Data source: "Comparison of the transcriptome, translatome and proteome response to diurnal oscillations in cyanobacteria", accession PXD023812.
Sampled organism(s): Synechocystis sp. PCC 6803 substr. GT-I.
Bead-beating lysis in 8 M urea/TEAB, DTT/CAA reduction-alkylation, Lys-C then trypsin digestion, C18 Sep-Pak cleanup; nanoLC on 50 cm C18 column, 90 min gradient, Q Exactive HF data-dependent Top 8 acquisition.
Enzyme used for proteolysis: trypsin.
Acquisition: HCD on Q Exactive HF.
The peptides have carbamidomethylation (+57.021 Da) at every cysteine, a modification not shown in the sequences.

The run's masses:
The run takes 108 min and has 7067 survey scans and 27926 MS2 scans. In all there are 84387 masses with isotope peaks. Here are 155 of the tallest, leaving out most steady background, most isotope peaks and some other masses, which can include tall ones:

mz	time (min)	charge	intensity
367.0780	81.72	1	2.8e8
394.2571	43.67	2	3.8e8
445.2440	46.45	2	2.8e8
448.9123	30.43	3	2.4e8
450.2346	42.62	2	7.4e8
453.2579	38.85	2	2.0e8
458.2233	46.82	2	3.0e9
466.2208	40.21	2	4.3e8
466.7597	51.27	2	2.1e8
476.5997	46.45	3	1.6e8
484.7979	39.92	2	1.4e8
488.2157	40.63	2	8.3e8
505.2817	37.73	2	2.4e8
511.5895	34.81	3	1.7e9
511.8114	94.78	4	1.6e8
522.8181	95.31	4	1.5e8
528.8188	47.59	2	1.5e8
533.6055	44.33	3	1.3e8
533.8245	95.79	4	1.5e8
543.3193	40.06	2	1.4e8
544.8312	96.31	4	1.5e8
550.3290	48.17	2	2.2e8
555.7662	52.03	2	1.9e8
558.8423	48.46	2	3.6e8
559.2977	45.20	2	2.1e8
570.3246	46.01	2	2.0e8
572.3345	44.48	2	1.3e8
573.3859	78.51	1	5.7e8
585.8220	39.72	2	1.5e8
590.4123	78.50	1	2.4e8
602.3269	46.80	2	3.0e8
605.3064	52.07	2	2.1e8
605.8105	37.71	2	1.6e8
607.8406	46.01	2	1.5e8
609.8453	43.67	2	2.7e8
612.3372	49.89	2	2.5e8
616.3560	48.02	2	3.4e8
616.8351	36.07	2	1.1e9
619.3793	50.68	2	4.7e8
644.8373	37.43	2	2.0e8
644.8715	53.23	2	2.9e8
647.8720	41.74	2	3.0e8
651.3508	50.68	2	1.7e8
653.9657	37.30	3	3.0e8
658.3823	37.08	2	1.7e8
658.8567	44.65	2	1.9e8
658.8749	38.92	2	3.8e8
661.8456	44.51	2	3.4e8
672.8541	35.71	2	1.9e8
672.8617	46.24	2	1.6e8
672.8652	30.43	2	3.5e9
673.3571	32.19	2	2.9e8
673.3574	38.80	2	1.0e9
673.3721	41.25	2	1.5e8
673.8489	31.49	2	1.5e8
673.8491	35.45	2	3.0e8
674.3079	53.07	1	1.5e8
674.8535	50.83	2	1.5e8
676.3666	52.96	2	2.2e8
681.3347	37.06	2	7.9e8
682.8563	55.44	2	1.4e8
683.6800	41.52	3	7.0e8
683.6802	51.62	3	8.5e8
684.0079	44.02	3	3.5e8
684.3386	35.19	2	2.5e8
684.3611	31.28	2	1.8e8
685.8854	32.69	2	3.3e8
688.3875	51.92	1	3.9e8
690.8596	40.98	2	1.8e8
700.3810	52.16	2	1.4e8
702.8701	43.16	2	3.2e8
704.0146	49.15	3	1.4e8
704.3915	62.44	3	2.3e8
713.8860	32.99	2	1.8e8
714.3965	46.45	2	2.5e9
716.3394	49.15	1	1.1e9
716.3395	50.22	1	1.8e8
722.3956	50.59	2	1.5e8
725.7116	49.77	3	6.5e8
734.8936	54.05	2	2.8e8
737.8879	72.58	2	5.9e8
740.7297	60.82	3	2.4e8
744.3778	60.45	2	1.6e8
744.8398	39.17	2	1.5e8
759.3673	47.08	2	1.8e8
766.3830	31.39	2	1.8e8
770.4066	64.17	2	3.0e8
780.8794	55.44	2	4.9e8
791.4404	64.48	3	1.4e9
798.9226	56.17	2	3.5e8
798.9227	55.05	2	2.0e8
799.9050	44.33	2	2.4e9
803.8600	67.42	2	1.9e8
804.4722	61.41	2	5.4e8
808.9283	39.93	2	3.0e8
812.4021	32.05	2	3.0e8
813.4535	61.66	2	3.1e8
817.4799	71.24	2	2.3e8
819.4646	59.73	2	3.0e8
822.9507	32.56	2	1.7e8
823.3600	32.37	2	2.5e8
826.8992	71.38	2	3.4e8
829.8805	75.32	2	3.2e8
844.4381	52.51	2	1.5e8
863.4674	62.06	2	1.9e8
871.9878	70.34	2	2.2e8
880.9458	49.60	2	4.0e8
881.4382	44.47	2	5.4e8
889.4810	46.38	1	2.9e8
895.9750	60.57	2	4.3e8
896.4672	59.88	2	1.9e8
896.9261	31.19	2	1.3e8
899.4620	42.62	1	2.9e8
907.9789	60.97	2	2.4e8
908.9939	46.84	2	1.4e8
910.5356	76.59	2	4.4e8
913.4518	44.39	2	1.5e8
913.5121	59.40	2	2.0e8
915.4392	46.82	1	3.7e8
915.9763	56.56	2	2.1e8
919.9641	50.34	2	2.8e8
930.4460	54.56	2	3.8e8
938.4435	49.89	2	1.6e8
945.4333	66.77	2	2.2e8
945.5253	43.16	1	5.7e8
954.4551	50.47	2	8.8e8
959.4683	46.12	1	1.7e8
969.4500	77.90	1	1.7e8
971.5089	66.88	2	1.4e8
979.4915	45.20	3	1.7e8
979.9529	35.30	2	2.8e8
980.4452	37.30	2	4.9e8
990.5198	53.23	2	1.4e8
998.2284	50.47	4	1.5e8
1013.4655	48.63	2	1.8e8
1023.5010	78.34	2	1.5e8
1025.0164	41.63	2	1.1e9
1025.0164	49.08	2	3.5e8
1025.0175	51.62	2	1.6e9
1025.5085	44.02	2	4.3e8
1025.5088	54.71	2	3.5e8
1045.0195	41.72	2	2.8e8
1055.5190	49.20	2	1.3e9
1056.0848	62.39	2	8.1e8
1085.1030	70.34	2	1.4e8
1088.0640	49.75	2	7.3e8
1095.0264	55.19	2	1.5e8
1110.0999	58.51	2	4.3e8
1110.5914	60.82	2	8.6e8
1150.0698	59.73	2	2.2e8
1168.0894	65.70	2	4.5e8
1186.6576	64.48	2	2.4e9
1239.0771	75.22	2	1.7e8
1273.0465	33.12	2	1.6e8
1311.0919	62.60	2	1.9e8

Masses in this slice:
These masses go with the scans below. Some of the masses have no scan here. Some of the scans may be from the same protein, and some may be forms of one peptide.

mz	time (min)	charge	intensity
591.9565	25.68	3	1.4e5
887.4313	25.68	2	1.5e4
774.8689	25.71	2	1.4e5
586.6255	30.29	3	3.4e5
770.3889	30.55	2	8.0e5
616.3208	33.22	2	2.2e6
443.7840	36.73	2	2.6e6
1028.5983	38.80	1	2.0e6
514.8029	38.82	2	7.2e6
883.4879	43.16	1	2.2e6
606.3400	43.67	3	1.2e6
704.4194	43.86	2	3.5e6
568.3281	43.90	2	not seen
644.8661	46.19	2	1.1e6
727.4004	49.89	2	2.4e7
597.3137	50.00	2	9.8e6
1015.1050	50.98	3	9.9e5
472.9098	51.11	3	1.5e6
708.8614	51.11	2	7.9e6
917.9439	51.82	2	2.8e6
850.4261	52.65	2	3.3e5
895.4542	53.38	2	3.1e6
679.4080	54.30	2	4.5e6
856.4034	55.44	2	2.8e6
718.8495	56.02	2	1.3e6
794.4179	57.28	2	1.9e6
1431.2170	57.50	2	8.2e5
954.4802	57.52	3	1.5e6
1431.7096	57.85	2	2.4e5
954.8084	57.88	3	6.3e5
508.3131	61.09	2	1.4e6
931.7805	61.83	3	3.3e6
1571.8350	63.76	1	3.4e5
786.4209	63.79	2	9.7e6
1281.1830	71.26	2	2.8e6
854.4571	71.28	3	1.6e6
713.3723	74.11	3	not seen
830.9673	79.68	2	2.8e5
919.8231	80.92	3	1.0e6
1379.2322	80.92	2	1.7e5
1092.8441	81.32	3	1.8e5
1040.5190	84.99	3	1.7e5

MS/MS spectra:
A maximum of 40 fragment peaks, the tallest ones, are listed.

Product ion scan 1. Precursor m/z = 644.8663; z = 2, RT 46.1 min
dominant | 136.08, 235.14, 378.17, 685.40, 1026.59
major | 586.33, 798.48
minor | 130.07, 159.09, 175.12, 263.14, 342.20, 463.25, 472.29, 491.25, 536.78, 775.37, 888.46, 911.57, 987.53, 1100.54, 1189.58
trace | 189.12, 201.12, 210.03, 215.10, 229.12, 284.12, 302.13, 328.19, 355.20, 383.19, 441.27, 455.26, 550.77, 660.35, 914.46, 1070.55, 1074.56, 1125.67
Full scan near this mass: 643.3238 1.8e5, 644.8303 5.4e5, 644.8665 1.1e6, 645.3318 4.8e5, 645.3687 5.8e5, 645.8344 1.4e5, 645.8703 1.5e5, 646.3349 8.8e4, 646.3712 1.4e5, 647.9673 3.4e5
Peak identities: y1 (175.12); y4 (472.29); y5 (586.33); y6 (685.40); y7 (798.48); y8 (911.57); y9 (1026.59); y10 (1125.67); b2 (263.14); b3 (378.17); b4 (491.25); y4-NH3 (455.26); a2 (235.14); a4 (463.25); int. TV (201.12); int. VD (215.10); int. DL (229.12); int. VDL (328.19); int. DLI (342.20); int. VDLI (441.27); imm Y (136.08)
Match: YVDLIVNPTVR
Confidence in the match: 99%
From: Lysine--tRNA ligase (lysS, P73443)

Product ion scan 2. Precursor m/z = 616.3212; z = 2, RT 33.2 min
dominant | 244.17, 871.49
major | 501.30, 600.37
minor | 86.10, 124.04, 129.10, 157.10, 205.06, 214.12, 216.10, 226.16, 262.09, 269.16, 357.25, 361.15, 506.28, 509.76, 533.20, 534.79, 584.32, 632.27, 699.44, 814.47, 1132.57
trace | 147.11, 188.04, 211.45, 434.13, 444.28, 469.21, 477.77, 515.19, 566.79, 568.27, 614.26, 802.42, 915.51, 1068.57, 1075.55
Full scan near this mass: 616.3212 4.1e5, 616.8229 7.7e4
Peak identities: y1 (147.11); y2 (244.17); y3 (357.25); y4 (444.28); y5 (501.30); y6 (600.37); y7 (699.44); y8 (814.47); y9 (871.49); y10 2+ (509.76); y11 (1075.55); y12 (1132.57); y12 2+ (566.79); b2 (157.10); b3 (214.12); b4 (361.15); b6 (533.20); b7 (632.27); y2-H2O (226.16); y10-CH4SO 2+ (477.77); y12-CH4SO (1068.57); y12-CH4SO 2+ (534.79); b6-CH4SO (469.21); b6-H2O (515.19); b7-CH4SO (568.27); b7-H2O (614.26); a2 (129.10); parent-CH4SO 2+ (584.32); int. GM[+15.9949] (205.06); int. GGM[+15.9949] (262.09); imm L/I (86.10)
Match: VGGM[+15.9949]GDVVGSLPK
Confidence in the match: 99%
From: Glycogen synthase 1 (glgA1, P74521)

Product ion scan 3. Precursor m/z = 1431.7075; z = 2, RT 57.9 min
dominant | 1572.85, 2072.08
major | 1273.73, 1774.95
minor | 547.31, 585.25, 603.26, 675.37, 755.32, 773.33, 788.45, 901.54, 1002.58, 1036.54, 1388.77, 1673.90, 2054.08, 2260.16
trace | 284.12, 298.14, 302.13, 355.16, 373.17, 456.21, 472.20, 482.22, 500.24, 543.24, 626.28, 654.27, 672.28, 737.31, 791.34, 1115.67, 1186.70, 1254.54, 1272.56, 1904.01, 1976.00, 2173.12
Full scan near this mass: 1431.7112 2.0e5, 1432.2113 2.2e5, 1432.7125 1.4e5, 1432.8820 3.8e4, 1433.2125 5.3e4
Peak identities: y5 (547.31); y6 (675.37); y7 (788.45); y8 (901.54); y9 (1002.58); y10 (1115.67); y11 (1186.70); y12 (1273.73); y13 (1388.77); y15 (1572.85); y16 (1673.90); y17 (1774.95); y20 (2072.08); y20 2+ (1036.54); y21 (2173.12); y22 (2260.16); b3 (302.13); b4 (373.17); b6 (603.26); b8 (791.34); y20-H2O (2054.08); b3-H2O (284.12); b4-H2O (355.16); b5-H2O (456.21); b6-H2O (585.25); b7-H2O (672.28); b8-H2O (773.33); b13-H2O (1272.56); int. PAE (298.14); int. PAETT (500.24)
Match: TAEATESTPAETTPSN[+0.9840]SALTLIQSELAK
Confidence in the match: 99%
From: Slr0637 protein (slr0637, Q55715)

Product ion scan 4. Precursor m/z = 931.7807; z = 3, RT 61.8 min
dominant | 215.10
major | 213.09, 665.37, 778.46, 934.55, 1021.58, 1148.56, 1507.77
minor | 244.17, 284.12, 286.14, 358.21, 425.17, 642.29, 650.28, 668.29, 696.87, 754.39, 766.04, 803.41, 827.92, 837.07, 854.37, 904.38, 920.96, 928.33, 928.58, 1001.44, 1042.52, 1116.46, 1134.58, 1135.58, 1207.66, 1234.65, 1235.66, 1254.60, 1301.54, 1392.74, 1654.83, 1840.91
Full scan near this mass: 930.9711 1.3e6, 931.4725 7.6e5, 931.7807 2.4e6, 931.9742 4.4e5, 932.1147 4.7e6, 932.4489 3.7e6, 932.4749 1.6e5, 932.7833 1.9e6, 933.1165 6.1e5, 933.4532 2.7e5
Peak identities: y2 (244.17); y3 (358.21); y6 (665.37); y7 (778.46); y9 (934.55); y10 (1021.58); y11 (1207.66); y13 (1392.74); y13 2+ (696.87); y14 (1507.77); y14 2+ (754.39); y15 (1654.83); y15 2+ (827.92); y16 (1840.91); y16 2+ (920.96); y19 2+ (1042.52); y21 2+ (1148.56); y23 2+ (1254.60); b2 (215.10); b3 (286.14); int. PD (213.09); int. APD (284.12); int. PDPD (425.17); int. PDGSVW (642.29)
Match: DVAPDPDGSVWFN[+0.9840]GQWSGVIGHLNPK
Confidence in the match: 99%
From: Virginiamycin B lyase (sll0173, Q55557)

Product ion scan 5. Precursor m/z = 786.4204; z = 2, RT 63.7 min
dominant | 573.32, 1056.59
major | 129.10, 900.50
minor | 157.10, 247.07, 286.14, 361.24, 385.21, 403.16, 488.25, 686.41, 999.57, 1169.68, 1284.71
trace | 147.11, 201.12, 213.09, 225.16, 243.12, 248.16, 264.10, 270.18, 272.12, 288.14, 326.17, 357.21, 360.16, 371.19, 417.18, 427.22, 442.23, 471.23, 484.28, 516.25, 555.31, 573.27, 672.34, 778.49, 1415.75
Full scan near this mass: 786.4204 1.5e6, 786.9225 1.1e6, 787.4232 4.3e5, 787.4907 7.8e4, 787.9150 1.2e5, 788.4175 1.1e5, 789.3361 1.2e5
Peak identities: y1 (147.11); y2 (248.16); y3 (361.24); y5 (573.32); y6 (686.41); y8 (900.50); y9 (999.57); y10 (1056.59); y11 (1169.68); y12 (1284.71); y13 (1415.75); b2 (157.10); b3 (288.14); b4 (403.16); b5 (516.25); b6 (573.27); b7 (672.34); y5-H2O (555.31); a2 (129.10); a5 (488.25); int. PD (213.09); int. MD (247.07); int. LGV (270.18); int. GVD (272.12); int. DLG (286.14); int. LPD (326.17); int. MDL (360.16); int. GVDV (371.19); int. DLGV (385.21); int. MDLG (417.18); int. PDLT (427.22)
Match: GVMDLGVDVLPDLTK
Confidence in the match: 99%
From: Glutamate--ammonia ligase (glnN, P77970)

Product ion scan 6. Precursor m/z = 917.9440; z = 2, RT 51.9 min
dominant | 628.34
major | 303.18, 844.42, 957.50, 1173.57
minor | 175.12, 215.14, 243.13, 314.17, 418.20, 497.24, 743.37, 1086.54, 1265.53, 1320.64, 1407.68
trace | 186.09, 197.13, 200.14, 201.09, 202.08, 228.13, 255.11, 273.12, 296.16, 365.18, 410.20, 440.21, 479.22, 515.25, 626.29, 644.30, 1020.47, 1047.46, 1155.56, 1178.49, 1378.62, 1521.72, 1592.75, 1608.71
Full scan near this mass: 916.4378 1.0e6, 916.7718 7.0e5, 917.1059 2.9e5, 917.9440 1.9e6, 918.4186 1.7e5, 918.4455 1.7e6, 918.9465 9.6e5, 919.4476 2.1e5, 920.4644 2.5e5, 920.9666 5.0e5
Peak identities: y1 (175.12); y2 (303.18); y3 (418.20); y5 (628.34); y6 (743.37); y7 (844.42); y8 (957.50); y9 (1086.54); y10 (1173.57); y11 (1320.64); y12 (1407.68); y13 (1521.72); y14 (1592.75); b2 (243.13); b3 (314.17); b5 (515.25); y10-H2O (1155.56); b3-H2O (296.16); b4-H2O (410.20); b5-H2O (497.24); b6-H2O (644.30); a2 (215.14); int. AN (186.09); int. NS (202.08); int. ANS-H2O (255.11); int. ANS (273.12)
Match: ELANSFSELTDPIDQR
Confidence in the match: 99%
From: Lysine--tRNA ligase (lysS, P73443)

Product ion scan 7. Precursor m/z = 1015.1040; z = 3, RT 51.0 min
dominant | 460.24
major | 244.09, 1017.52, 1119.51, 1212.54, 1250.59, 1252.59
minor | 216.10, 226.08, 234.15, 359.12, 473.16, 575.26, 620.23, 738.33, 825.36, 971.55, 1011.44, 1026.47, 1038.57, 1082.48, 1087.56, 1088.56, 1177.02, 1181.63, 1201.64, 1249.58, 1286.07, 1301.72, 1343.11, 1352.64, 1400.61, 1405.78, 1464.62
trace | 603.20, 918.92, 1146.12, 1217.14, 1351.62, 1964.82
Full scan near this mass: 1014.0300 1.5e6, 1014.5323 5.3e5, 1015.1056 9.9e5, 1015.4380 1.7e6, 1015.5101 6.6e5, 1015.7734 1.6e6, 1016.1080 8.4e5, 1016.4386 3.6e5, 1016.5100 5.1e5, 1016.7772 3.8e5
Peak identities: y2 (234.15); y4 (460.24); y5 (575.26); y6 (738.33); y7 (825.36); y8 (1011.44); y9 (1082.48); y11 (1252.59); y16 2+ (918.92); y18 2+ (1026.47); y19 2+ (1119.51); y20 2+ (1177.02); y21 2+ (1212.54); y22 2+ (1286.07); y23 2+ (1343.11); y24 2+ (1400.61); b2 (244.09); b3 (359.12); b4 (473.16); b5 (620.23); b12 (1464.62); b2-H2O (226.08); b5-NH3 (603.20); a2 (216.10)
Match: NEDNFADWSQTRDPDGLAWSYDPESK
Confidence in the match: 99%
From: Slr0637 protein (slr0637, Q55715)

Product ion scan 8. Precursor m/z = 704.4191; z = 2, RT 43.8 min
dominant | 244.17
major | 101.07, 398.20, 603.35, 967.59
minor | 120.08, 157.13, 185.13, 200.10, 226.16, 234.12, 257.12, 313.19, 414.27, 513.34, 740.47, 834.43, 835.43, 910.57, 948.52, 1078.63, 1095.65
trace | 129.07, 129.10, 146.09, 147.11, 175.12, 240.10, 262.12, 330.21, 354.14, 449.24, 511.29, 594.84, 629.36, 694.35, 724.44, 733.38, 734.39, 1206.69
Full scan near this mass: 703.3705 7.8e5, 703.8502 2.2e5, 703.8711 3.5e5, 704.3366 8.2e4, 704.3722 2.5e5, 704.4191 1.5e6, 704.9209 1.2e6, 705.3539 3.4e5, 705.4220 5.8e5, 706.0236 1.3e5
Peak identities: y1 (147.11); y2 (244.17); y4 (414.27); y5 (513.34); y7 (740.47); y9 (910.57); y10 (967.59); y11 (1095.65); b2 (185.13); b3 (313.19); y1-H2O (129.10); y2-H2O (226.16); y11-NH3 (1078.63); y12-NH3 (1206.69); a2 (157.13); int. AQ (200.10); int. QQ (257.12); imm Q (101.07)
Match: IAQQGGINLVGIPK
Confidence in the match: 99%
From: ATP-dependent 6-phosphofructokinase 1 (pfkA1, P72830)

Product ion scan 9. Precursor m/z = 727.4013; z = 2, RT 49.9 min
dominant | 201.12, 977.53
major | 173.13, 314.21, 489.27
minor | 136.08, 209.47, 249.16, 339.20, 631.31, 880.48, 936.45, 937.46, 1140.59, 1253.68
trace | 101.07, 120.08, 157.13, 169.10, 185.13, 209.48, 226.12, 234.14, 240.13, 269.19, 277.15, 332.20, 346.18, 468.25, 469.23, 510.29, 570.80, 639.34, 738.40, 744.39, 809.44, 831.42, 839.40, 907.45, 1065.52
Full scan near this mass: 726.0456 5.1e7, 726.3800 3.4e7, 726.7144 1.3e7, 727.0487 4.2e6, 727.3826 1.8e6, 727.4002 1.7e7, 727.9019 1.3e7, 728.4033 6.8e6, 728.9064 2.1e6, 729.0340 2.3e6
Peak identities: y2 (234.14); y4 (510.29); y5 (639.34); y6 (738.40); y7 (809.44); y8 (880.48); y9 (977.53); y9 2+ (489.27); y10 (1140.59); y10 2+ (570.80); y11 (1253.68); b2 (201.12); b3 (314.21); a2 (173.13); int. PA (169.10); int. PAA (240.13); int. IY-CO (249.16); int. IY (277.15); int. PAAV (339.20); int. PAAVE (468.25); int. PAAVEY (631.31); imm Y (136.08)
Match: TVIYPAAVEYLSK
Confidence in the match: 99%
From: Glutamate--ammonia ligase (glnN, P77970)

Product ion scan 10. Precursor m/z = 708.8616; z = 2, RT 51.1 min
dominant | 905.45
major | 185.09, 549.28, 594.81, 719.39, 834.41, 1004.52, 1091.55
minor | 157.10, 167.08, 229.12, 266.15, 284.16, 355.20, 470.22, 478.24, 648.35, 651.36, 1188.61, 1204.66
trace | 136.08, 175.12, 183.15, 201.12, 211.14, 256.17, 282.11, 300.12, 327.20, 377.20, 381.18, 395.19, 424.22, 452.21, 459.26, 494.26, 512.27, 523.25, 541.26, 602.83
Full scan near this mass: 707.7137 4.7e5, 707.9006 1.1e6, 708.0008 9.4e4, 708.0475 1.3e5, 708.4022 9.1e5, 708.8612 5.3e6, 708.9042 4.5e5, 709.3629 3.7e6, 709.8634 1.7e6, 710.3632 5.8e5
Peak identities: y1 (175.12); y3 (377.20); y4 (478.24); y5 (549.28); y6 (648.35); y7 (719.39); y8 (834.41); y9 (905.45); y10 (1004.52); y11 (1091.55); y12 (1188.61); y12 2+ (594.81); b2 (229.12); b5 (512.27); b4-H2O (395.19); b5-H2O (494.26); a2 (201.12); int. PS-CO (157.10); int. PS-H2O (167.08); int. PS (185.09); int. PSV-H2O (266.15); int. DPS-H2O (282.11); int. PSV (284.16); int. DPS (300.12); int. PSVA (355.20); int. PSVAD (470.22); int. PSVADA (541.26)
Match: LDPSVADAVATAMR
Confidence in the match: 99%
From: Glutamate--ammonia ligase (glnN, P77970)

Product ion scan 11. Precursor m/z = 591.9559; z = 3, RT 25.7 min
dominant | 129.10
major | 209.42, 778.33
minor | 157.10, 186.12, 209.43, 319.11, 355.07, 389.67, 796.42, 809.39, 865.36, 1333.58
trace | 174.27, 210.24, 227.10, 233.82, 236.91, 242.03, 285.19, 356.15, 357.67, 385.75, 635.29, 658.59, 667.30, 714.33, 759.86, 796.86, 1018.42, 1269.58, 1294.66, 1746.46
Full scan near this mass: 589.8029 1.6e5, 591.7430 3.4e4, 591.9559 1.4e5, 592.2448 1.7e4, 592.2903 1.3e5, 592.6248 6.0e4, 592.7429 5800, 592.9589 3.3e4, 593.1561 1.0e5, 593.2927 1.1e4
Peak identities: y6 (778.33); y6 2+ (389.67); y7 (865.36); y11 (1333.58); y11 2+ (667.30); y13 2+ (759.86); y14 2+ (809.39); b2 (157.10); b8 (796.42); y6-CH4SO (714.33); y6-CH4SO 2+ (357.67); y11-CH4SO (1269.58); a2 (129.10); int. GK (186.12); int. PE (227.10); int. VGK (285.19); int. PEE (356.15)
Match: GVVGKPEELSPM[+15.9949]EEEK
Confidence in the match: 90%
From: Glycogen synthase 1 (glgA1, P74521)

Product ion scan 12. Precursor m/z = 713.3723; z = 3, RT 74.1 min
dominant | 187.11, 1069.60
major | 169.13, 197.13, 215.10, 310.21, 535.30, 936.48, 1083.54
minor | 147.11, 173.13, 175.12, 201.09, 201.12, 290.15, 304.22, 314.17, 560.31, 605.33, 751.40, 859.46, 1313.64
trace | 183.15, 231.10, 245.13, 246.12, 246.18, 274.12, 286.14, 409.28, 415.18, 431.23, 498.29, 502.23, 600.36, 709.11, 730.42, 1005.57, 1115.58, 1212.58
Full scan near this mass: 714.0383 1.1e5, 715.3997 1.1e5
Peak identities: y1 (147.11); y2 (246.18); y6 (751.40); y8 (936.48); y9 (1083.54); y10 (1212.58); y11 (1313.64); b2 (215.10); b3 (286.14); b4 (415.18); y7-H2O 2+ (431.23); a2 (187.11); int. AEL (314.17)
Match: DVAELLALTEFGQNYDIVK
Confidence in the match: 99%
From: Uncharacterized protein slr0889 (slr0889, P73577)

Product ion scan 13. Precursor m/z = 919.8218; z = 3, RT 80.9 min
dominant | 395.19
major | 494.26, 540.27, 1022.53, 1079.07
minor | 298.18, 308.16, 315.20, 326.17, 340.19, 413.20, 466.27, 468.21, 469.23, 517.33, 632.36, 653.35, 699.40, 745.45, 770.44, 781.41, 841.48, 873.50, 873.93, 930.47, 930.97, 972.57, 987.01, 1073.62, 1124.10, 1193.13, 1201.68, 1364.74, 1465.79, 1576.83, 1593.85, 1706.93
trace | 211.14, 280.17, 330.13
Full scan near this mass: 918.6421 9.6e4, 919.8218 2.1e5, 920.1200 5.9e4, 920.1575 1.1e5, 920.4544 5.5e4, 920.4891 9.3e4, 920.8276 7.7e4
Peak identities: y5 (517.33); y6 (632.36); y7 (745.45); y8 (873.50); y9 (972.57); y10 (1073.62); y11 (1201.68); y12 (1364.74); y13 (1465.79); y14 (1593.85); y15 (1706.93); b3 (326.17); b4 (413.20); y14-NH3 (1576.83); b3-H2O (308.16); b4-H2O (395.19); b5-H2O (494.26); a3 (298.18); int. PI (211.14); int. EEA (330.13); int. PIE (340.19); int. PIEE (469.23); int. PIEEA (540.27); int. PIEEAI (653.35)
Match: [-17.0265]-QTISVPIEEAIQTYQTVQLDGTLVK
Confidence in the match: 99%
From: ATP-dependent 6-phosphofructokinase 1 (pfkA1, P72830)

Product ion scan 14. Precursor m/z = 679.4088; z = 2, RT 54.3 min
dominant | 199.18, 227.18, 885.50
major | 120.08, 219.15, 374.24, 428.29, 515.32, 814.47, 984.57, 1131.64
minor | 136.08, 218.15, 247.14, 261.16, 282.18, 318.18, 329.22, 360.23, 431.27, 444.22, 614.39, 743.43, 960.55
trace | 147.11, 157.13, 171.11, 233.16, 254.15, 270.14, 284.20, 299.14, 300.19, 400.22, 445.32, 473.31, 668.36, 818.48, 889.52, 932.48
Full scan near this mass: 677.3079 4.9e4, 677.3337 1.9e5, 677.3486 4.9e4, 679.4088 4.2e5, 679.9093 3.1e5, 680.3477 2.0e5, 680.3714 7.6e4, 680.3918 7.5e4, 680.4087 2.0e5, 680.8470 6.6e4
Peak identities: y1 (147.11); y2 (218.15); y4 (428.29); y5 (515.32); y6 (614.39); y7 (743.43); y8 (814.47); y9 (885.50); y10 (984.57); y11 (1131.64); b2 (227.18); b3 (374.24); b4 (473.31); a2 (199.18); a4 (445.32); int. VA (171.11); int. FV-CO (219.15); int. LF-CO (233.16); int. FV (247.14); int. LF (261.16); int. PLA (282.18); int. FVA (318.18); int. LFV (360.23); int. LFVA (431.27); imm F (120.08)
Match: ILFVAAEVSPLAK
Confidence in the match: 99%
From: Glycogen synthase 1 (glgA1, P74521)
Likely interfering peptide: VSLVAAFSPQLVK (2+, m/z 679.91): b3 (300.19); y7 (818.48); y8 (889.52); y9 (960.55)

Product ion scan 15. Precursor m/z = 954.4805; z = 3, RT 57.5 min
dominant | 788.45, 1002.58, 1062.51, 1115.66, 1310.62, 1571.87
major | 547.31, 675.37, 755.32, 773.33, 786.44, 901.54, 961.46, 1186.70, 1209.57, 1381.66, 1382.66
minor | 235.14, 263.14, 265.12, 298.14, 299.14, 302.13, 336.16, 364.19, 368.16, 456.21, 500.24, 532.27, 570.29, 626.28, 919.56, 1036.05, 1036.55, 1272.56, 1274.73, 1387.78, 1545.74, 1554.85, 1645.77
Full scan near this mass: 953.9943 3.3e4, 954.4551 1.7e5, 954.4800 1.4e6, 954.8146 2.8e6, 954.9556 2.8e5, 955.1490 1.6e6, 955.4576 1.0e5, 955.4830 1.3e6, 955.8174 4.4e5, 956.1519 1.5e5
Relative to scan 3, this peptide measures about 0.98 Da lighter. Shared peaks include that scan's b3, y5, y6, y7, y8, y9, y10 and y11. Shifted by that mass, divided by the ion's charge: scan 3's y13 to 1387.78, y15 to 1571.87, y20 2+ to 1036.05.
Peak identities: y5 (547.31); y6 (675.37); y7 (788.45); y8 (901.54); y9 (1002.58); y10 (1115.66); y11 (1186.70); y13 (1387.78); y15 (1571.87); y15 2+ (786.44); y20 2+ (1036.05); b3 (302.13); b5-H2O (456.21); b8-H2O (773.33); b13-H2O (1272.56); int. PAE (298.14); int. PSN (299.14); int. PAETT (500.24); int. PSNSAL (570.29); y20 2+ iso1 (1036.55)
Match: TAEATESTPAETTPSNSALTLIQSELAK
Confidence in the match: 90%
From: Slr0637 protein (slr0637, Q55715)
Likely interfering peptide: YVTYATFTGDASVLEDR (2+, m/z 954.45): b2 (263.14); b3 (364.19); y4 (532.27); y9 (961.46); y10 (1062.51); y11 (1209.57); y12 (1310.62); y13 (1381.66); y15 (1645.77)

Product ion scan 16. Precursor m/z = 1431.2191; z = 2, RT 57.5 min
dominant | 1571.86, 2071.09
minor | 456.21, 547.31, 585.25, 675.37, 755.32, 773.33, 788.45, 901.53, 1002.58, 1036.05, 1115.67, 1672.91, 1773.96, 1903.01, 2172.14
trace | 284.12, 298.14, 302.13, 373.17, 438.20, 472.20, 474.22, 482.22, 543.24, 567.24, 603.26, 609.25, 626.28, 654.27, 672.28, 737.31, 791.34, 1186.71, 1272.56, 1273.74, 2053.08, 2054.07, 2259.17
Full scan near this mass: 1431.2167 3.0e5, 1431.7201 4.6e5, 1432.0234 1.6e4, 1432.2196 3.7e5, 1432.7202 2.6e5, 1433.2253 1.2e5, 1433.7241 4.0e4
Same neutral mass as scan 15, at another charge and at about the same time. Recurring here: that scan's y6, y7, y8, y9, y10, y11, y15 and y20 2+.
Peak identities: y5 (547.31); y6 (675.37); y7 (788.45); y8 (901.53); y9 (1002.58); y10 (1115.67); y11 (1186.71); y12 (1273.74); y15 (1571.86); y16 (1672.91); y17 (1773.96); y18 (1903.01); y20 (2071.09); y20 2+ (1036.05); y21 (2172.14); y22 (2259.17); b3 (302.13); b4 (373.17); b5 (474.22); b6 (603.26); b8 (791.34); y20-H2O (2053.08); y20-NH3 (2054.07); b3-H2O (284.12); b5-H2O (456.21); b6-H2O (585.25); b7-H2O (672.28); b8-H2O (773.33); b13-H2O (1272.56); int. PAE (298.14)
Match: TAEATESTPAETTPSNSALTLIQSELAK
Confidence in the match: 99%
From: Slr0637 protein (slr0637, Q55715)

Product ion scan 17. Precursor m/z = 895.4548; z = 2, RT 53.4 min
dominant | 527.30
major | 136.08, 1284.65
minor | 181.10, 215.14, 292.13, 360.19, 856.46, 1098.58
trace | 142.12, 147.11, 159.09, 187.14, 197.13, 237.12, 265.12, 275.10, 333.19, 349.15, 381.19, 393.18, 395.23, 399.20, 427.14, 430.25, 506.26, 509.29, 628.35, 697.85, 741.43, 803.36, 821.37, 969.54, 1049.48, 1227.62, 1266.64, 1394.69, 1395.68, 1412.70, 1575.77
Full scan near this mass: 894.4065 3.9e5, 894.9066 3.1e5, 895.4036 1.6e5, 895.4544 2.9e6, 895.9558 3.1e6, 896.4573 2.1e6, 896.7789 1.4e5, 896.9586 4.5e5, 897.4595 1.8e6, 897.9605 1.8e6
Peak identities: y1 (147.11); y2 (333.19); y3 (430.25); y4 (527.30); y5 (628.35); y6 (741.43); y7 (856.46); y8 (969.54); y9 (1098.58); y10 (1227.62); y11 (1284.65); y12 (1412.70); y13 (1575.77); b2 (215.14); b4 (506.26); b7 (821.37); b9 (1049.48); y4-H2O (509.29); y11-H2O (1266.64); y12-H2O (1394.69); y12-NH3 (1395.68); y12-H2O 2+ (697.85); b2-H2O (197.13); b3-H2O (360.19); b7-H2O (803.36); a2 (187.14); int. TY-CO (237.12); int. TY (265.12); int. YQ (292.13); int. YQG (349.15); int. PPW (381.19); int. TYQ (393.18); imm Y (136.08); imm W (159.09)
Match: ITYQGEEIDLTPPWK
Confidence in the match: 99%
From: Lysine--tRNA ligase (lysS, P73443)

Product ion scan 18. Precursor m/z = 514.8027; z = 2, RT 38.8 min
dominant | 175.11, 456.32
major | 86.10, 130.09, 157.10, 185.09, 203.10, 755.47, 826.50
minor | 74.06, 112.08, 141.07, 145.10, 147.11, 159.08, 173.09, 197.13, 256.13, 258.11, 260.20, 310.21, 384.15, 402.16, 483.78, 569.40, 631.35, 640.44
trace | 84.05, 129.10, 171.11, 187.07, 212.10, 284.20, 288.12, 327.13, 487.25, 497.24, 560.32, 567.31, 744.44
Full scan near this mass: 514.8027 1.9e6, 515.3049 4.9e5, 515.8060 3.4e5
Peak identities: y1 (147.11); y2 (260.20); y4 (456.32); y5 (569.40); y6 (640.44); y7 (755.47); y8 (826.50); b2 (203.10); y1-H2O (129.10); y1-NH3 (130.09); b2-H2O (185.09); b3-H2O (256.13); a1 (74.06); a2 (175.11); int. TA-CO (145.10); int. AD-CO (159.08); int. TA (173.09); int. AD (187.07); int. PV (197.13); int. ADA (258.11); int. TAD (288.12); int. LPV (310.21); imm L/I (86.10)
Match: TTADALPVLK
Confidence in the match: 99%
From: Glutamate--ammonia ligase (glnN, P77970)

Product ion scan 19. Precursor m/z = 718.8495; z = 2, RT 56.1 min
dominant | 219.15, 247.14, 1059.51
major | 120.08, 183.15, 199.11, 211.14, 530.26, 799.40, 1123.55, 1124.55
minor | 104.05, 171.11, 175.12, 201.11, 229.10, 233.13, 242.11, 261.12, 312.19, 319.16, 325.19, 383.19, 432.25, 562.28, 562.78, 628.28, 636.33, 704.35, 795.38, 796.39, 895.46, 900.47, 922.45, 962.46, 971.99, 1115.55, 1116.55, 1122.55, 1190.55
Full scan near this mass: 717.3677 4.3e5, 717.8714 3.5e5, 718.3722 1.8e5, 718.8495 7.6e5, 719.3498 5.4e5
Peak identities: y3 (319.16); y4 (432.25); y6 (636.33); y7 (799.40); y8 (962.46); y9 (1059.51); y9 2+ (530.26); y10 (1190.55); b2 (247.14); a2 (219.15); int. IG (171.11); int. MP-CO (201.11); int. MP (229.10); int. PY-CO (233.13); int. PY (261.12); int. PYYGF (628.28); imm M (104.05); imm F (120.08)
Match: VFMPYYGFIGDK
Confidence in the match: 99%
From: Glycogen synthase 1 (glgA1, P74521)

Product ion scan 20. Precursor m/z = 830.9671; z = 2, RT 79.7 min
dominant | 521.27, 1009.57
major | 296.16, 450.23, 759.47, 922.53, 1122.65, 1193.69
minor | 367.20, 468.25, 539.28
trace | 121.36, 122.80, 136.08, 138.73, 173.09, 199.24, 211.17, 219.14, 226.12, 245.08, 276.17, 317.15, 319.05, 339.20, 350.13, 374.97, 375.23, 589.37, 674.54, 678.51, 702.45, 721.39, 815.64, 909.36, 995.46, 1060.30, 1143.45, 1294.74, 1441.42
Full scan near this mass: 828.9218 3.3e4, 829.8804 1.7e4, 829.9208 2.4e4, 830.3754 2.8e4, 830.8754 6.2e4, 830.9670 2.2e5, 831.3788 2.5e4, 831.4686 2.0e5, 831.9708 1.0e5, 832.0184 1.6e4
Peak identities: y2 (276.17); y3 (375.23); y5 (589.37); y6 (702.45); y7 (759.47); y8 (922.53); y9 (1009.57); y10 (1122.65); y11 (1193.69); y12 (1294.74); b3 (296.16); b4 (367.20); b5 (468.25); b6 (539.28); b5-H2O (450.23); b6-H2O (521.27); b8-H2O (721.39); a4 (339.20); int. AT (173.09); imm Y (136.08)
Match: [-17.0265]-QIAATALSYGLTLVTR
Confidence in the match: 99%
From: Ribonuclease VapC (vapC, Q6ZEJ5)

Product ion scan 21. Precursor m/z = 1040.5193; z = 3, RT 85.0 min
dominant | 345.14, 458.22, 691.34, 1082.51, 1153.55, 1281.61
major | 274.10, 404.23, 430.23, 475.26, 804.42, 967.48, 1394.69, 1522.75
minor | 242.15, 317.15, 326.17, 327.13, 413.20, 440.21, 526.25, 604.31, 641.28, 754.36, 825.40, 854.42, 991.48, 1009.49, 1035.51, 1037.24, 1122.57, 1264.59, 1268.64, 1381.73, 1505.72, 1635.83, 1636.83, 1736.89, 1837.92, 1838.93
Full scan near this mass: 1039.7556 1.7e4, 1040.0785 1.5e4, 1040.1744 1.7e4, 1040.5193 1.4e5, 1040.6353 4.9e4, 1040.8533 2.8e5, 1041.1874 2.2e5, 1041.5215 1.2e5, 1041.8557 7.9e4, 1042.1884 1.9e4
Peak identities: y3 (404.23); y4 (475.26); y5 (604.31); y6 (691.34); y7 (804.42); y8 (967.48); y9 (1082.51); y10 (1153.55); y11 (1281.61); y12 (1394.69); y13 (1522.75); y14 (1635.83); y15 (1736.89); y16 (1837.92); b3 (274.10); b4 (345.14); b5 (458.22); b9 (854.42); b18 (1838.93); y13-NH3 (1505.72); b4-H2O (327.13); b5-H2O (440.21); a4 (317.15); a5 (430.23); int. LQ (242.15); int. LPD (326.17); int. PDLAE (526.25); int. PDLAED (641.28); y14 iso1 (1636.83)
Match: SADALPDLAEDLATTLQLQADYLSEATQR
Confidence in the match: 99%
From: Sll0268 protein (sll0268, P74399)

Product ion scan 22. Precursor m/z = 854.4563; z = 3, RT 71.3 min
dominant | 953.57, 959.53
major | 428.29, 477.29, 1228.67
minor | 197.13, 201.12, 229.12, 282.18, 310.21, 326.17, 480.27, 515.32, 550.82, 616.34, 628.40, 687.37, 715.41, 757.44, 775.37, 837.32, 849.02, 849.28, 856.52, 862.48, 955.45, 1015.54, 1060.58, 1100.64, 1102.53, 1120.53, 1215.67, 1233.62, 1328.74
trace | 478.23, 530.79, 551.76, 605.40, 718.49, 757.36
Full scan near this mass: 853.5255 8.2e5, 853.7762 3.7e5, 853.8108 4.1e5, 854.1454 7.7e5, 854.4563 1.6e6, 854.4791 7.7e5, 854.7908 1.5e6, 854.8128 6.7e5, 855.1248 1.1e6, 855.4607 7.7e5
Peak identities: y4 (428.29); y5 (515.32); y6 (628.40); y7 (757.44); y8 (856.52); y9 (953.57); y9 2+ (477.29); y10 (1100.64); y10 2+ (550.82); y11 (1215.67); y12 (1328.74); b2 (229.12); b7 (775.37); b10 (1120.53); b11 (1233.62); b7-H2O (757.36); b9-H2O (955.45); b10-H2O (1102.53); a2 (201.12); int. PV (197.13); int. PLA (282.18); int. PVE (326.17); int. PTFIID (687.37)
Match: VEGTLM[+15.9949]QPTFIIDFPVEISPLAK
Confidence in the match: 99%
From: Lysine--tRNA ligase (lysS, P73443)

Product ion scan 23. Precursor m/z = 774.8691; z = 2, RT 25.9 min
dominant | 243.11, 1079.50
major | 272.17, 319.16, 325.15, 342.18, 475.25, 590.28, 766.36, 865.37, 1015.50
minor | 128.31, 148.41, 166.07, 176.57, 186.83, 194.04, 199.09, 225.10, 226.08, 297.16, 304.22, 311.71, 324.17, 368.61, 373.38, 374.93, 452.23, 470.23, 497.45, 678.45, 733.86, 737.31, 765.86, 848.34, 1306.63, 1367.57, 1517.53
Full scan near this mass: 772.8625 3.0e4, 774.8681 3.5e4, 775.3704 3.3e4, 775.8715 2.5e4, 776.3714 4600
Peak identities: y3 (319.16); y5 (475.25); y6 (590.28); y7 (737.31); y8 (865.37); y10 (1079.50); y12 (1306.63); b2 (243.11); b3 (342.18); b4 (470.23); y8-NH3 (848.34); y10-CH4SO (1015.50); b2-H2O (225.10); b2-NH3 (226.08); b3-H2O (324.17); b3-NH3 (325.15); b4-H2O (452.23); parent-H2O 2+ (765.86); parent-NH3 2+ (766.36)
Match: QNVQTLQM[+15.9949]N[+0.9840]GVGDK
Confidence in the match: 99%
From: Virginiamycin B lyase (sll0173, Q55557)

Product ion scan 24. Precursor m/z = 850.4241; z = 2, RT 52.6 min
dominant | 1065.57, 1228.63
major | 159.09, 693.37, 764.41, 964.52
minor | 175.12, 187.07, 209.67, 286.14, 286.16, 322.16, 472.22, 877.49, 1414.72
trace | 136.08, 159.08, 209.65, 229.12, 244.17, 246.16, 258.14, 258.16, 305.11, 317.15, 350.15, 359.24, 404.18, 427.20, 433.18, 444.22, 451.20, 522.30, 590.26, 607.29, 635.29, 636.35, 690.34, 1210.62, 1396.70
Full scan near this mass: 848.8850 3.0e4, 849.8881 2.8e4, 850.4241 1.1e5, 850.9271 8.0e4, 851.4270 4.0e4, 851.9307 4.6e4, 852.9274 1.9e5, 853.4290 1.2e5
Peak identities: y1 (175.12); y2 (246.16); y3 (359.24); y4 (522.30); y5 (636.35); y6 (693.37); y7 (764.41); y8 (877.49); y9 (964.52); y10 (1065.57); y11 (1228.63); y12 (1414.72); b2 (187.07); b3 (286.14); b4 (472.22); b5 (635.29); y11-H2O (1210.62); y12-H2O (1396.70); a2 (159.08); a3 (258.14); a4 (444.22); a5 (607.29); int. EV (229.12); int. VW-CO (258.16); int. VW (286.16); int. WY-CO (322.16); int. WY (350.15); int. WYT-H2O (433.18); int. WYT (451.20); imm Y (136.08); imm W (159.09)
Match: GEVWYTSLAGNYIAR
Confidence in the match: 99%
From: Virginiamycin B lyase (sll0173, Q55557)

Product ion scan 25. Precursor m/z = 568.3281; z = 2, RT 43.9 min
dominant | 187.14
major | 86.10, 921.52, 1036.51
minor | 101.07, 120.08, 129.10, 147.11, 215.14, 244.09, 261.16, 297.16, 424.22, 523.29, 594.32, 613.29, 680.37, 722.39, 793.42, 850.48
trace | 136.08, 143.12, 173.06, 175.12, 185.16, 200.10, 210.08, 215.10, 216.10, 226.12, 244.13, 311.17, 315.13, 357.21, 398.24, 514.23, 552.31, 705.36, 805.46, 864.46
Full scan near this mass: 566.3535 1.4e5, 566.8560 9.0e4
Peak identities: y1 (175.12); y4 (552.31); y5 (680.37); y7 (850.48); y8 (921.52); b2 (215.14); a2 (187.14); imm L/I (86.10); imm Q (101.07); imm Y (136.08)
Match: TIAGLQTYLR
Confidence in the match: 99%
From: Bifunctional pantoate ligase/cytidylate kinase (panC/cmk, Q55074)

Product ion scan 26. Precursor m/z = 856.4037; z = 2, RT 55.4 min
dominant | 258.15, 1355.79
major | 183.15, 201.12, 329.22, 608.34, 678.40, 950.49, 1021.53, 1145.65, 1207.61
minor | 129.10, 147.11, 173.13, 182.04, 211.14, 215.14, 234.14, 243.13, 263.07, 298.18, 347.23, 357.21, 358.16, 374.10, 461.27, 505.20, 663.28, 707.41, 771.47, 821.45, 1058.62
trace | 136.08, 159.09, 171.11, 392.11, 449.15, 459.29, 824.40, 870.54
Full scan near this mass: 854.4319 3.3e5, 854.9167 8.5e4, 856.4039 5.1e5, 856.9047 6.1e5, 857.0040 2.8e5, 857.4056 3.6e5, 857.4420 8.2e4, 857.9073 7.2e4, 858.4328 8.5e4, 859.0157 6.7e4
Peak identities: y1 (147.11); y2 (234.14); y3 (347.23); y4 (461.27); y5 (608.34); y6 (707.41); y7 (821.45); y8 (950.49); y9 (1021.53); y10 (1207.61); b2 (243.13); b3 (358.16); b4 (505.20); y1-H2O (129.10); y3-H2O (329.22); a2 (215.14); parent-CH4SO 2+ (824.40); int. LS-CO (173.13); int. LS (201.12); int. DM[+15.9949] (263.07); int. EDM[+15.9949]-H2O (374.10); int. EDM[+15.9949] (392.11); int. DM[+15.9949]W (449.15); imm W (159.09)
Match: LEDM[+15.9949]WAENVFNLSK
Confidence in the match: 99%
From: Glutamate--ammonia ligase (glnN, P77970)

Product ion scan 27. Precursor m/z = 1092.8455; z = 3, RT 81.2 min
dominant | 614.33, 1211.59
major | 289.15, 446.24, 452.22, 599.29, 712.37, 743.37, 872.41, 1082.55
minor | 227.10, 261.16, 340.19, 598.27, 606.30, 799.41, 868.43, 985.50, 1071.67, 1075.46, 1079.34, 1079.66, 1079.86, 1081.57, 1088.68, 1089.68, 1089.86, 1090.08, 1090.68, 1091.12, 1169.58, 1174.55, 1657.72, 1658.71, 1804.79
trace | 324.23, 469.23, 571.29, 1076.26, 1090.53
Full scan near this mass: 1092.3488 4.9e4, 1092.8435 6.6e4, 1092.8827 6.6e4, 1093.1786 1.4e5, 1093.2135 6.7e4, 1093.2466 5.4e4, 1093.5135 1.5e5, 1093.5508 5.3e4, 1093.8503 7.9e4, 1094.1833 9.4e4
Peak identities: y4 (446.24); y6 (614.33); y7 (743.37); y8 (872.41); y9 (985.50); y11 (1211.59); y11 2+ (606.30); y15 (1657.72); y16 (1804.79); b2 (289.15); b3 (452.22); b4 (599.29); b5 (712.37); b6 (799.41); b7-H2O (868.43); b10-H2O (1169.58); a2 (261.16); a4 (571.29); int. EP (227.10); int. PEL (340.19); int. EPEL (469.23); int. PELEE (598.27); y15 iso1 (1658.71)
Match: [+26.0157]-VYYFISSSTLGDIFDDSEPELEEPAPSSR
Confidence in the match: 40%
Alternative assignments: another sequence or form [60%]
From: Slr0637 protein (slr0637, Q55715), if the peptide is right

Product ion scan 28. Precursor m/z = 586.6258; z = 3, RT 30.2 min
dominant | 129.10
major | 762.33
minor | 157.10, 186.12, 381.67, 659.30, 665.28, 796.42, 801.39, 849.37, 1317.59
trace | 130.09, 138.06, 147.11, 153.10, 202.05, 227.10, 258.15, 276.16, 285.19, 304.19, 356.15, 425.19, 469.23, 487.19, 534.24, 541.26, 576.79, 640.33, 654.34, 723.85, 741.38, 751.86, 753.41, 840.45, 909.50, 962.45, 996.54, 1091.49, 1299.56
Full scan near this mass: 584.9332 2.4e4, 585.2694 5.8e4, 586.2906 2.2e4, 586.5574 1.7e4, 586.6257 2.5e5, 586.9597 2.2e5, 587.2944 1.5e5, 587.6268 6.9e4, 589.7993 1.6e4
Relative to scan 11, the neutral mass is about 15.99 Da lighter. Recurring here: scan 11's b2 and b8. Shifted by that mass, divided by the ion's charge: scan 11's y6 to 762.33, y6 2+ to 381.67, y7 to 849.37, y11 to 1317.59, y11 2+ to 659.30.
Peak identities: y1 (147.11); y2 (276.16); y4 (534.24); y5 (665.28); y6 (762.33); y6 2+ (381.67); y7 (849.37); y7 2+ (425.19); y8 (962.45); y9 (1091.49); y11 (1317.59); y11 2+ (659.30); y13 2+ (751.86); y14 2+ (801.39); b2 (157.10); b8 (796.42); b9 (909.50); b10 (996.54); y1-NH3 (130.09); y2-H2O (258.15); a2 (129.10); int. GK (186.12); int. PE (227.10); int. VGK (285.19); int. PEE (356.15); int. PEEL (469.23); int. PMEE (487.19)
Match: GVVGKPEELSPMEEEK
Confidence in the match: 99%
From: Glycogen synthase 1 (glgA1, P74521)

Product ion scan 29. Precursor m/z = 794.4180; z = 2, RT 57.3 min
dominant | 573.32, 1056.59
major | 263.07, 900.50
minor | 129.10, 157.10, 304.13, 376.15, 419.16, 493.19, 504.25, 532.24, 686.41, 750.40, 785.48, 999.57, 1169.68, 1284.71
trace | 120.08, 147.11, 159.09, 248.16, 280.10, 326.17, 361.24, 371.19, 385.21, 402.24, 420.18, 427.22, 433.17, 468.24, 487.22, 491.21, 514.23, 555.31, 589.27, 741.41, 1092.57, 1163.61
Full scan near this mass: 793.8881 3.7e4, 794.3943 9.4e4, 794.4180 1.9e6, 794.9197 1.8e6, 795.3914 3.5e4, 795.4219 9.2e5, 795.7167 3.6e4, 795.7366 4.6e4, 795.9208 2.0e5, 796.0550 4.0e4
Against scan 5, this peptide measures about 16.00 Da heavier. The peaks in common include scan 5's y3, y5, y6, y8, y9, y10, y11 and y12. Shifted by that mass: that scan's b3 to 304.13, b4 to 419.16, b5 to 532.24, b6 to 589.27.
Peak identities: y1 (147.11); y2 (248.16); y3 (361.24); y5 (573.32); y6 (686.41); y7 (785.48); y8 (900.50); y9 (999.57); y10 (1056.59); y11 (1169.68); y12 (1284.71); b2 (157.10); b3 (304.13); b4 (419.16); b5 (532.24); b6 (589.27); y5-H2O (555.31); b5-CH4SO (468.24); b5-H2O (514.23); a2 (129.10); a5 (504.25); int. M[+15.9949]D (263.07); int. LPD (326.17); int. GVDV (371.19); int. M[+15.9949]DL (376.15); int. DLGV (385.21); int. PDLT (427.22); int. M[+15.9949]DLG (433.17)
Match: GVM[+15.9949]DLGVDVLPDLTK
Confidence in the match: 99%
From: Glutamate--ammonia ligase (glnN, P77970)

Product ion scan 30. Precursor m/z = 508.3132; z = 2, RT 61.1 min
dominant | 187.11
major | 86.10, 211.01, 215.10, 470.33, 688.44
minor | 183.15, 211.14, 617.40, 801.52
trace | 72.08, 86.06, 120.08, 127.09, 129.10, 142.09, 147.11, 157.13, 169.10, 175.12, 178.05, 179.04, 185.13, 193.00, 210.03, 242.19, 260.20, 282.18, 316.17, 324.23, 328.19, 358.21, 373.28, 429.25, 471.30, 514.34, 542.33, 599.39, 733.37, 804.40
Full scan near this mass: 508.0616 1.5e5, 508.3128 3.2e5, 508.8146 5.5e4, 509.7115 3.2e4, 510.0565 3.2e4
Peak identities: y1 (147.11); y2 (260.20); y3 (373.28); y4 (470.33); y5 (617.40); y6 (688.44); y7 (801.52); b2 (215.10); b3 (328.19); y1-H2O (129.10); y2-H2O (242.19); a2 (187.11); int. IA-CO (157.13); int. PL-CO (183.15); int. IA (185.13); int. PL (211.14); int. AFP (316.17); int. PLL (324.23); int. FPL (358.21); int. IAFP (429.25); int. FPLL (471.30); imm V (72.08); imm L/I (86.10); imm F (120.08)
Match: DVIAFPLLK
Confidence in the match: 99%
From: Lysine--tRNA ligase (lysS, P73443)

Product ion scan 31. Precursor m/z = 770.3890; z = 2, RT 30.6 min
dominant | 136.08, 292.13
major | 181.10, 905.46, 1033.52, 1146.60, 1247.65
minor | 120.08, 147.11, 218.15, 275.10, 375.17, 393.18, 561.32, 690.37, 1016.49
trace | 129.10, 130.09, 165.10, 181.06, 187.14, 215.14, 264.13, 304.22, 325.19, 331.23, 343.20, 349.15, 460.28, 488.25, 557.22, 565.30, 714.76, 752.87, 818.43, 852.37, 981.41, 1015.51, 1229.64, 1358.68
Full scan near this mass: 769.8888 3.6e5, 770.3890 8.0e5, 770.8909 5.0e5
Peak identities: no assignments
Match: no reliable match

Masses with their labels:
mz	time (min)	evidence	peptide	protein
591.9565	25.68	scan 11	GVVGKPEELSPM[+15.9949]EEEK	glgA1
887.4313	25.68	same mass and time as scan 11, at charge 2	GVVGKPEELSPM[+15.9949]EEEK	glgA1
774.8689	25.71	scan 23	QNVQTLQM[+15.9949]N[+0.9840]GVGDK	Virginiamycin B lyase (Q55557)
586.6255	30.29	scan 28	GVVGKPEELSPMEEEK	glgA1
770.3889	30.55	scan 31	unassigned	-
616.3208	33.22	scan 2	VGGM[+15.9949]GDVVGSLPK	glgA1
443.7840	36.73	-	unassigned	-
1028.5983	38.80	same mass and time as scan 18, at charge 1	TTADALPVLK	glnN
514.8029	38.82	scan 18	TTADALPVLK	glnN
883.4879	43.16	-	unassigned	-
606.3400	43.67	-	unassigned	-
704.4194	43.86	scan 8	IAQQGGINLVGIPK	pfkA1
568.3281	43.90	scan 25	TIAGLQTYLR	panC/cmk
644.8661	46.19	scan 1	YVDLIVNPTVR	lysS
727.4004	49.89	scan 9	TVIYPAAVEYLSK	glnN
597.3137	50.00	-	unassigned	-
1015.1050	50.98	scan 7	NEDNFADWSQTRDPDGLAWSYDPESK	Slr0637 protein (Q55715)
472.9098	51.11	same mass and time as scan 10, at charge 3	LDPSVADAVATAMR	glnN
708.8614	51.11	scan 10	LDPSVADAVATAMR	glnN
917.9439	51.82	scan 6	ELANSFSELTDPIDQR	lysS
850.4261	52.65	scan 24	GEVWYTSLAGNYIAR	Virginiamycin B lyase (Q55557)
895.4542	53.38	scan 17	ITYQGEEIDLTPPWK	lysS
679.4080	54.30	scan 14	ILFVAAEVSPLAK	glgA1
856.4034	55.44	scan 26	LEDM[+15.9949]WAENVFNLSK	glnN
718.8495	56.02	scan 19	VFMPYYGFIGDK	glgA1
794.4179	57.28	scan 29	GVM[+15.9949]DLGVDVLPDLTK	glnN
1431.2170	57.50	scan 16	TAEATESTPAETTPSNSALTLIQSELAK	Slr0637 protein (Q55715)
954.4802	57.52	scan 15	TAEATESTPAETTPSNSALTLIQSELAK	Slr0637 protein (Q55715)
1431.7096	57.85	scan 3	TAEATESTPAETTPSN[+0.9840]SALTLIQSELAK	Slr0637 protein (Q55715)
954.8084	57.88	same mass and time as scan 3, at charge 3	TAEATESTPAETTPSN[+0.9840]SALTLIQSELAK	Slr0637 protein (Q55715)
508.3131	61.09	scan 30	DVIAFPLLK	lysS
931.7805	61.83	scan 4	DVAPDPDGSVWFN[+0.9840]GQWSGVIGHLNPK	Virginiamycin B lyase (Q55557)
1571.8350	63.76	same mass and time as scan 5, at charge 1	GVMDLGVDVLPDLTK	glnN
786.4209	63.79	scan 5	GVMDLGVDVLPDLTK	glnN
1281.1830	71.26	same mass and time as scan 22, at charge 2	VEGTLM[+15.9949]QPTFIIDFPVEISPLAK	lysS
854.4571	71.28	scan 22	VEGTLM[+15.9949]QPTFIIDFPVEISPLAK	lysS
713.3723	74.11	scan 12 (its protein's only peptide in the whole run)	DVAELLALTEFGQNYDIVK	slr0889 (rests on one peptide)
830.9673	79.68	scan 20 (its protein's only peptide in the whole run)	[-17.0265]-QIAATALSYGLTLVTR	vapC (rests on one peptide)
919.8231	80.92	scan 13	[-17.0265]-QTISVPIEEAIQTYQTVQLDGTLVK	pfkA1
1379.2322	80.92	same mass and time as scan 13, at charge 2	[-17.0265]-QTISVPIEEAIQTYQTVQLDGTLVK	pfkA1
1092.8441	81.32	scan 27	[+26.0157]-VYYFISSSTLGDIFDDSEPELEEPAPSSR (only a guess)	Slr0637 protein (Q55715), if the peptide is right
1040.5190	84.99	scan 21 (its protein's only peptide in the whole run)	SADALPDLAEDLATTLQLQADYLSEATQR	Sll0268 protein (P74399) (rests on one peptide)

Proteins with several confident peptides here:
- Scans 1, 6, 17, 22 and 30: 5 peptides of Lysine--tRNA ligase (lysS, P73443). These scans cover residues 171-181, 311-325, 380-402, 422-437 and 494-502 of its 510 residues.
- Scans 2, 11, 14, 19 and 28: 4 peptides of Glycogen synthase 1 (glgA1, P74521). These scans cover residues 3-28, 39-50 and 453-468 of its 477 residues.
- Scans 3, 7, 15 and 16: 2 peptides of Slr0637 protein (slr0637, Q55715). These scans cover residues 190-217 and 231-256 of its 261 residues. Scan 27 may belong here too.
- Scans 4, 23 and 24: 3 peptides of Virginiamycin B lyase (sll0173, Q55557). These scans cover residues 67-92, 204-218 and 321-334 of its 352 residues.
- Scans 5, 9, 10, 18, 26 and 29: 5 peptides of Glutamate--ammonia ligase (glnN, P77970). These scans cover residues 28-41, 64-77, 442-456, 561-570 and 617-629 of its 724 residues.
- Scans 8 and 13: 2 peptides of ATP-dependent 6-phosphofructokinase 1 (pfkA1, P72830). These scans cover residues 126-139 and 325-349 of its 361 residues.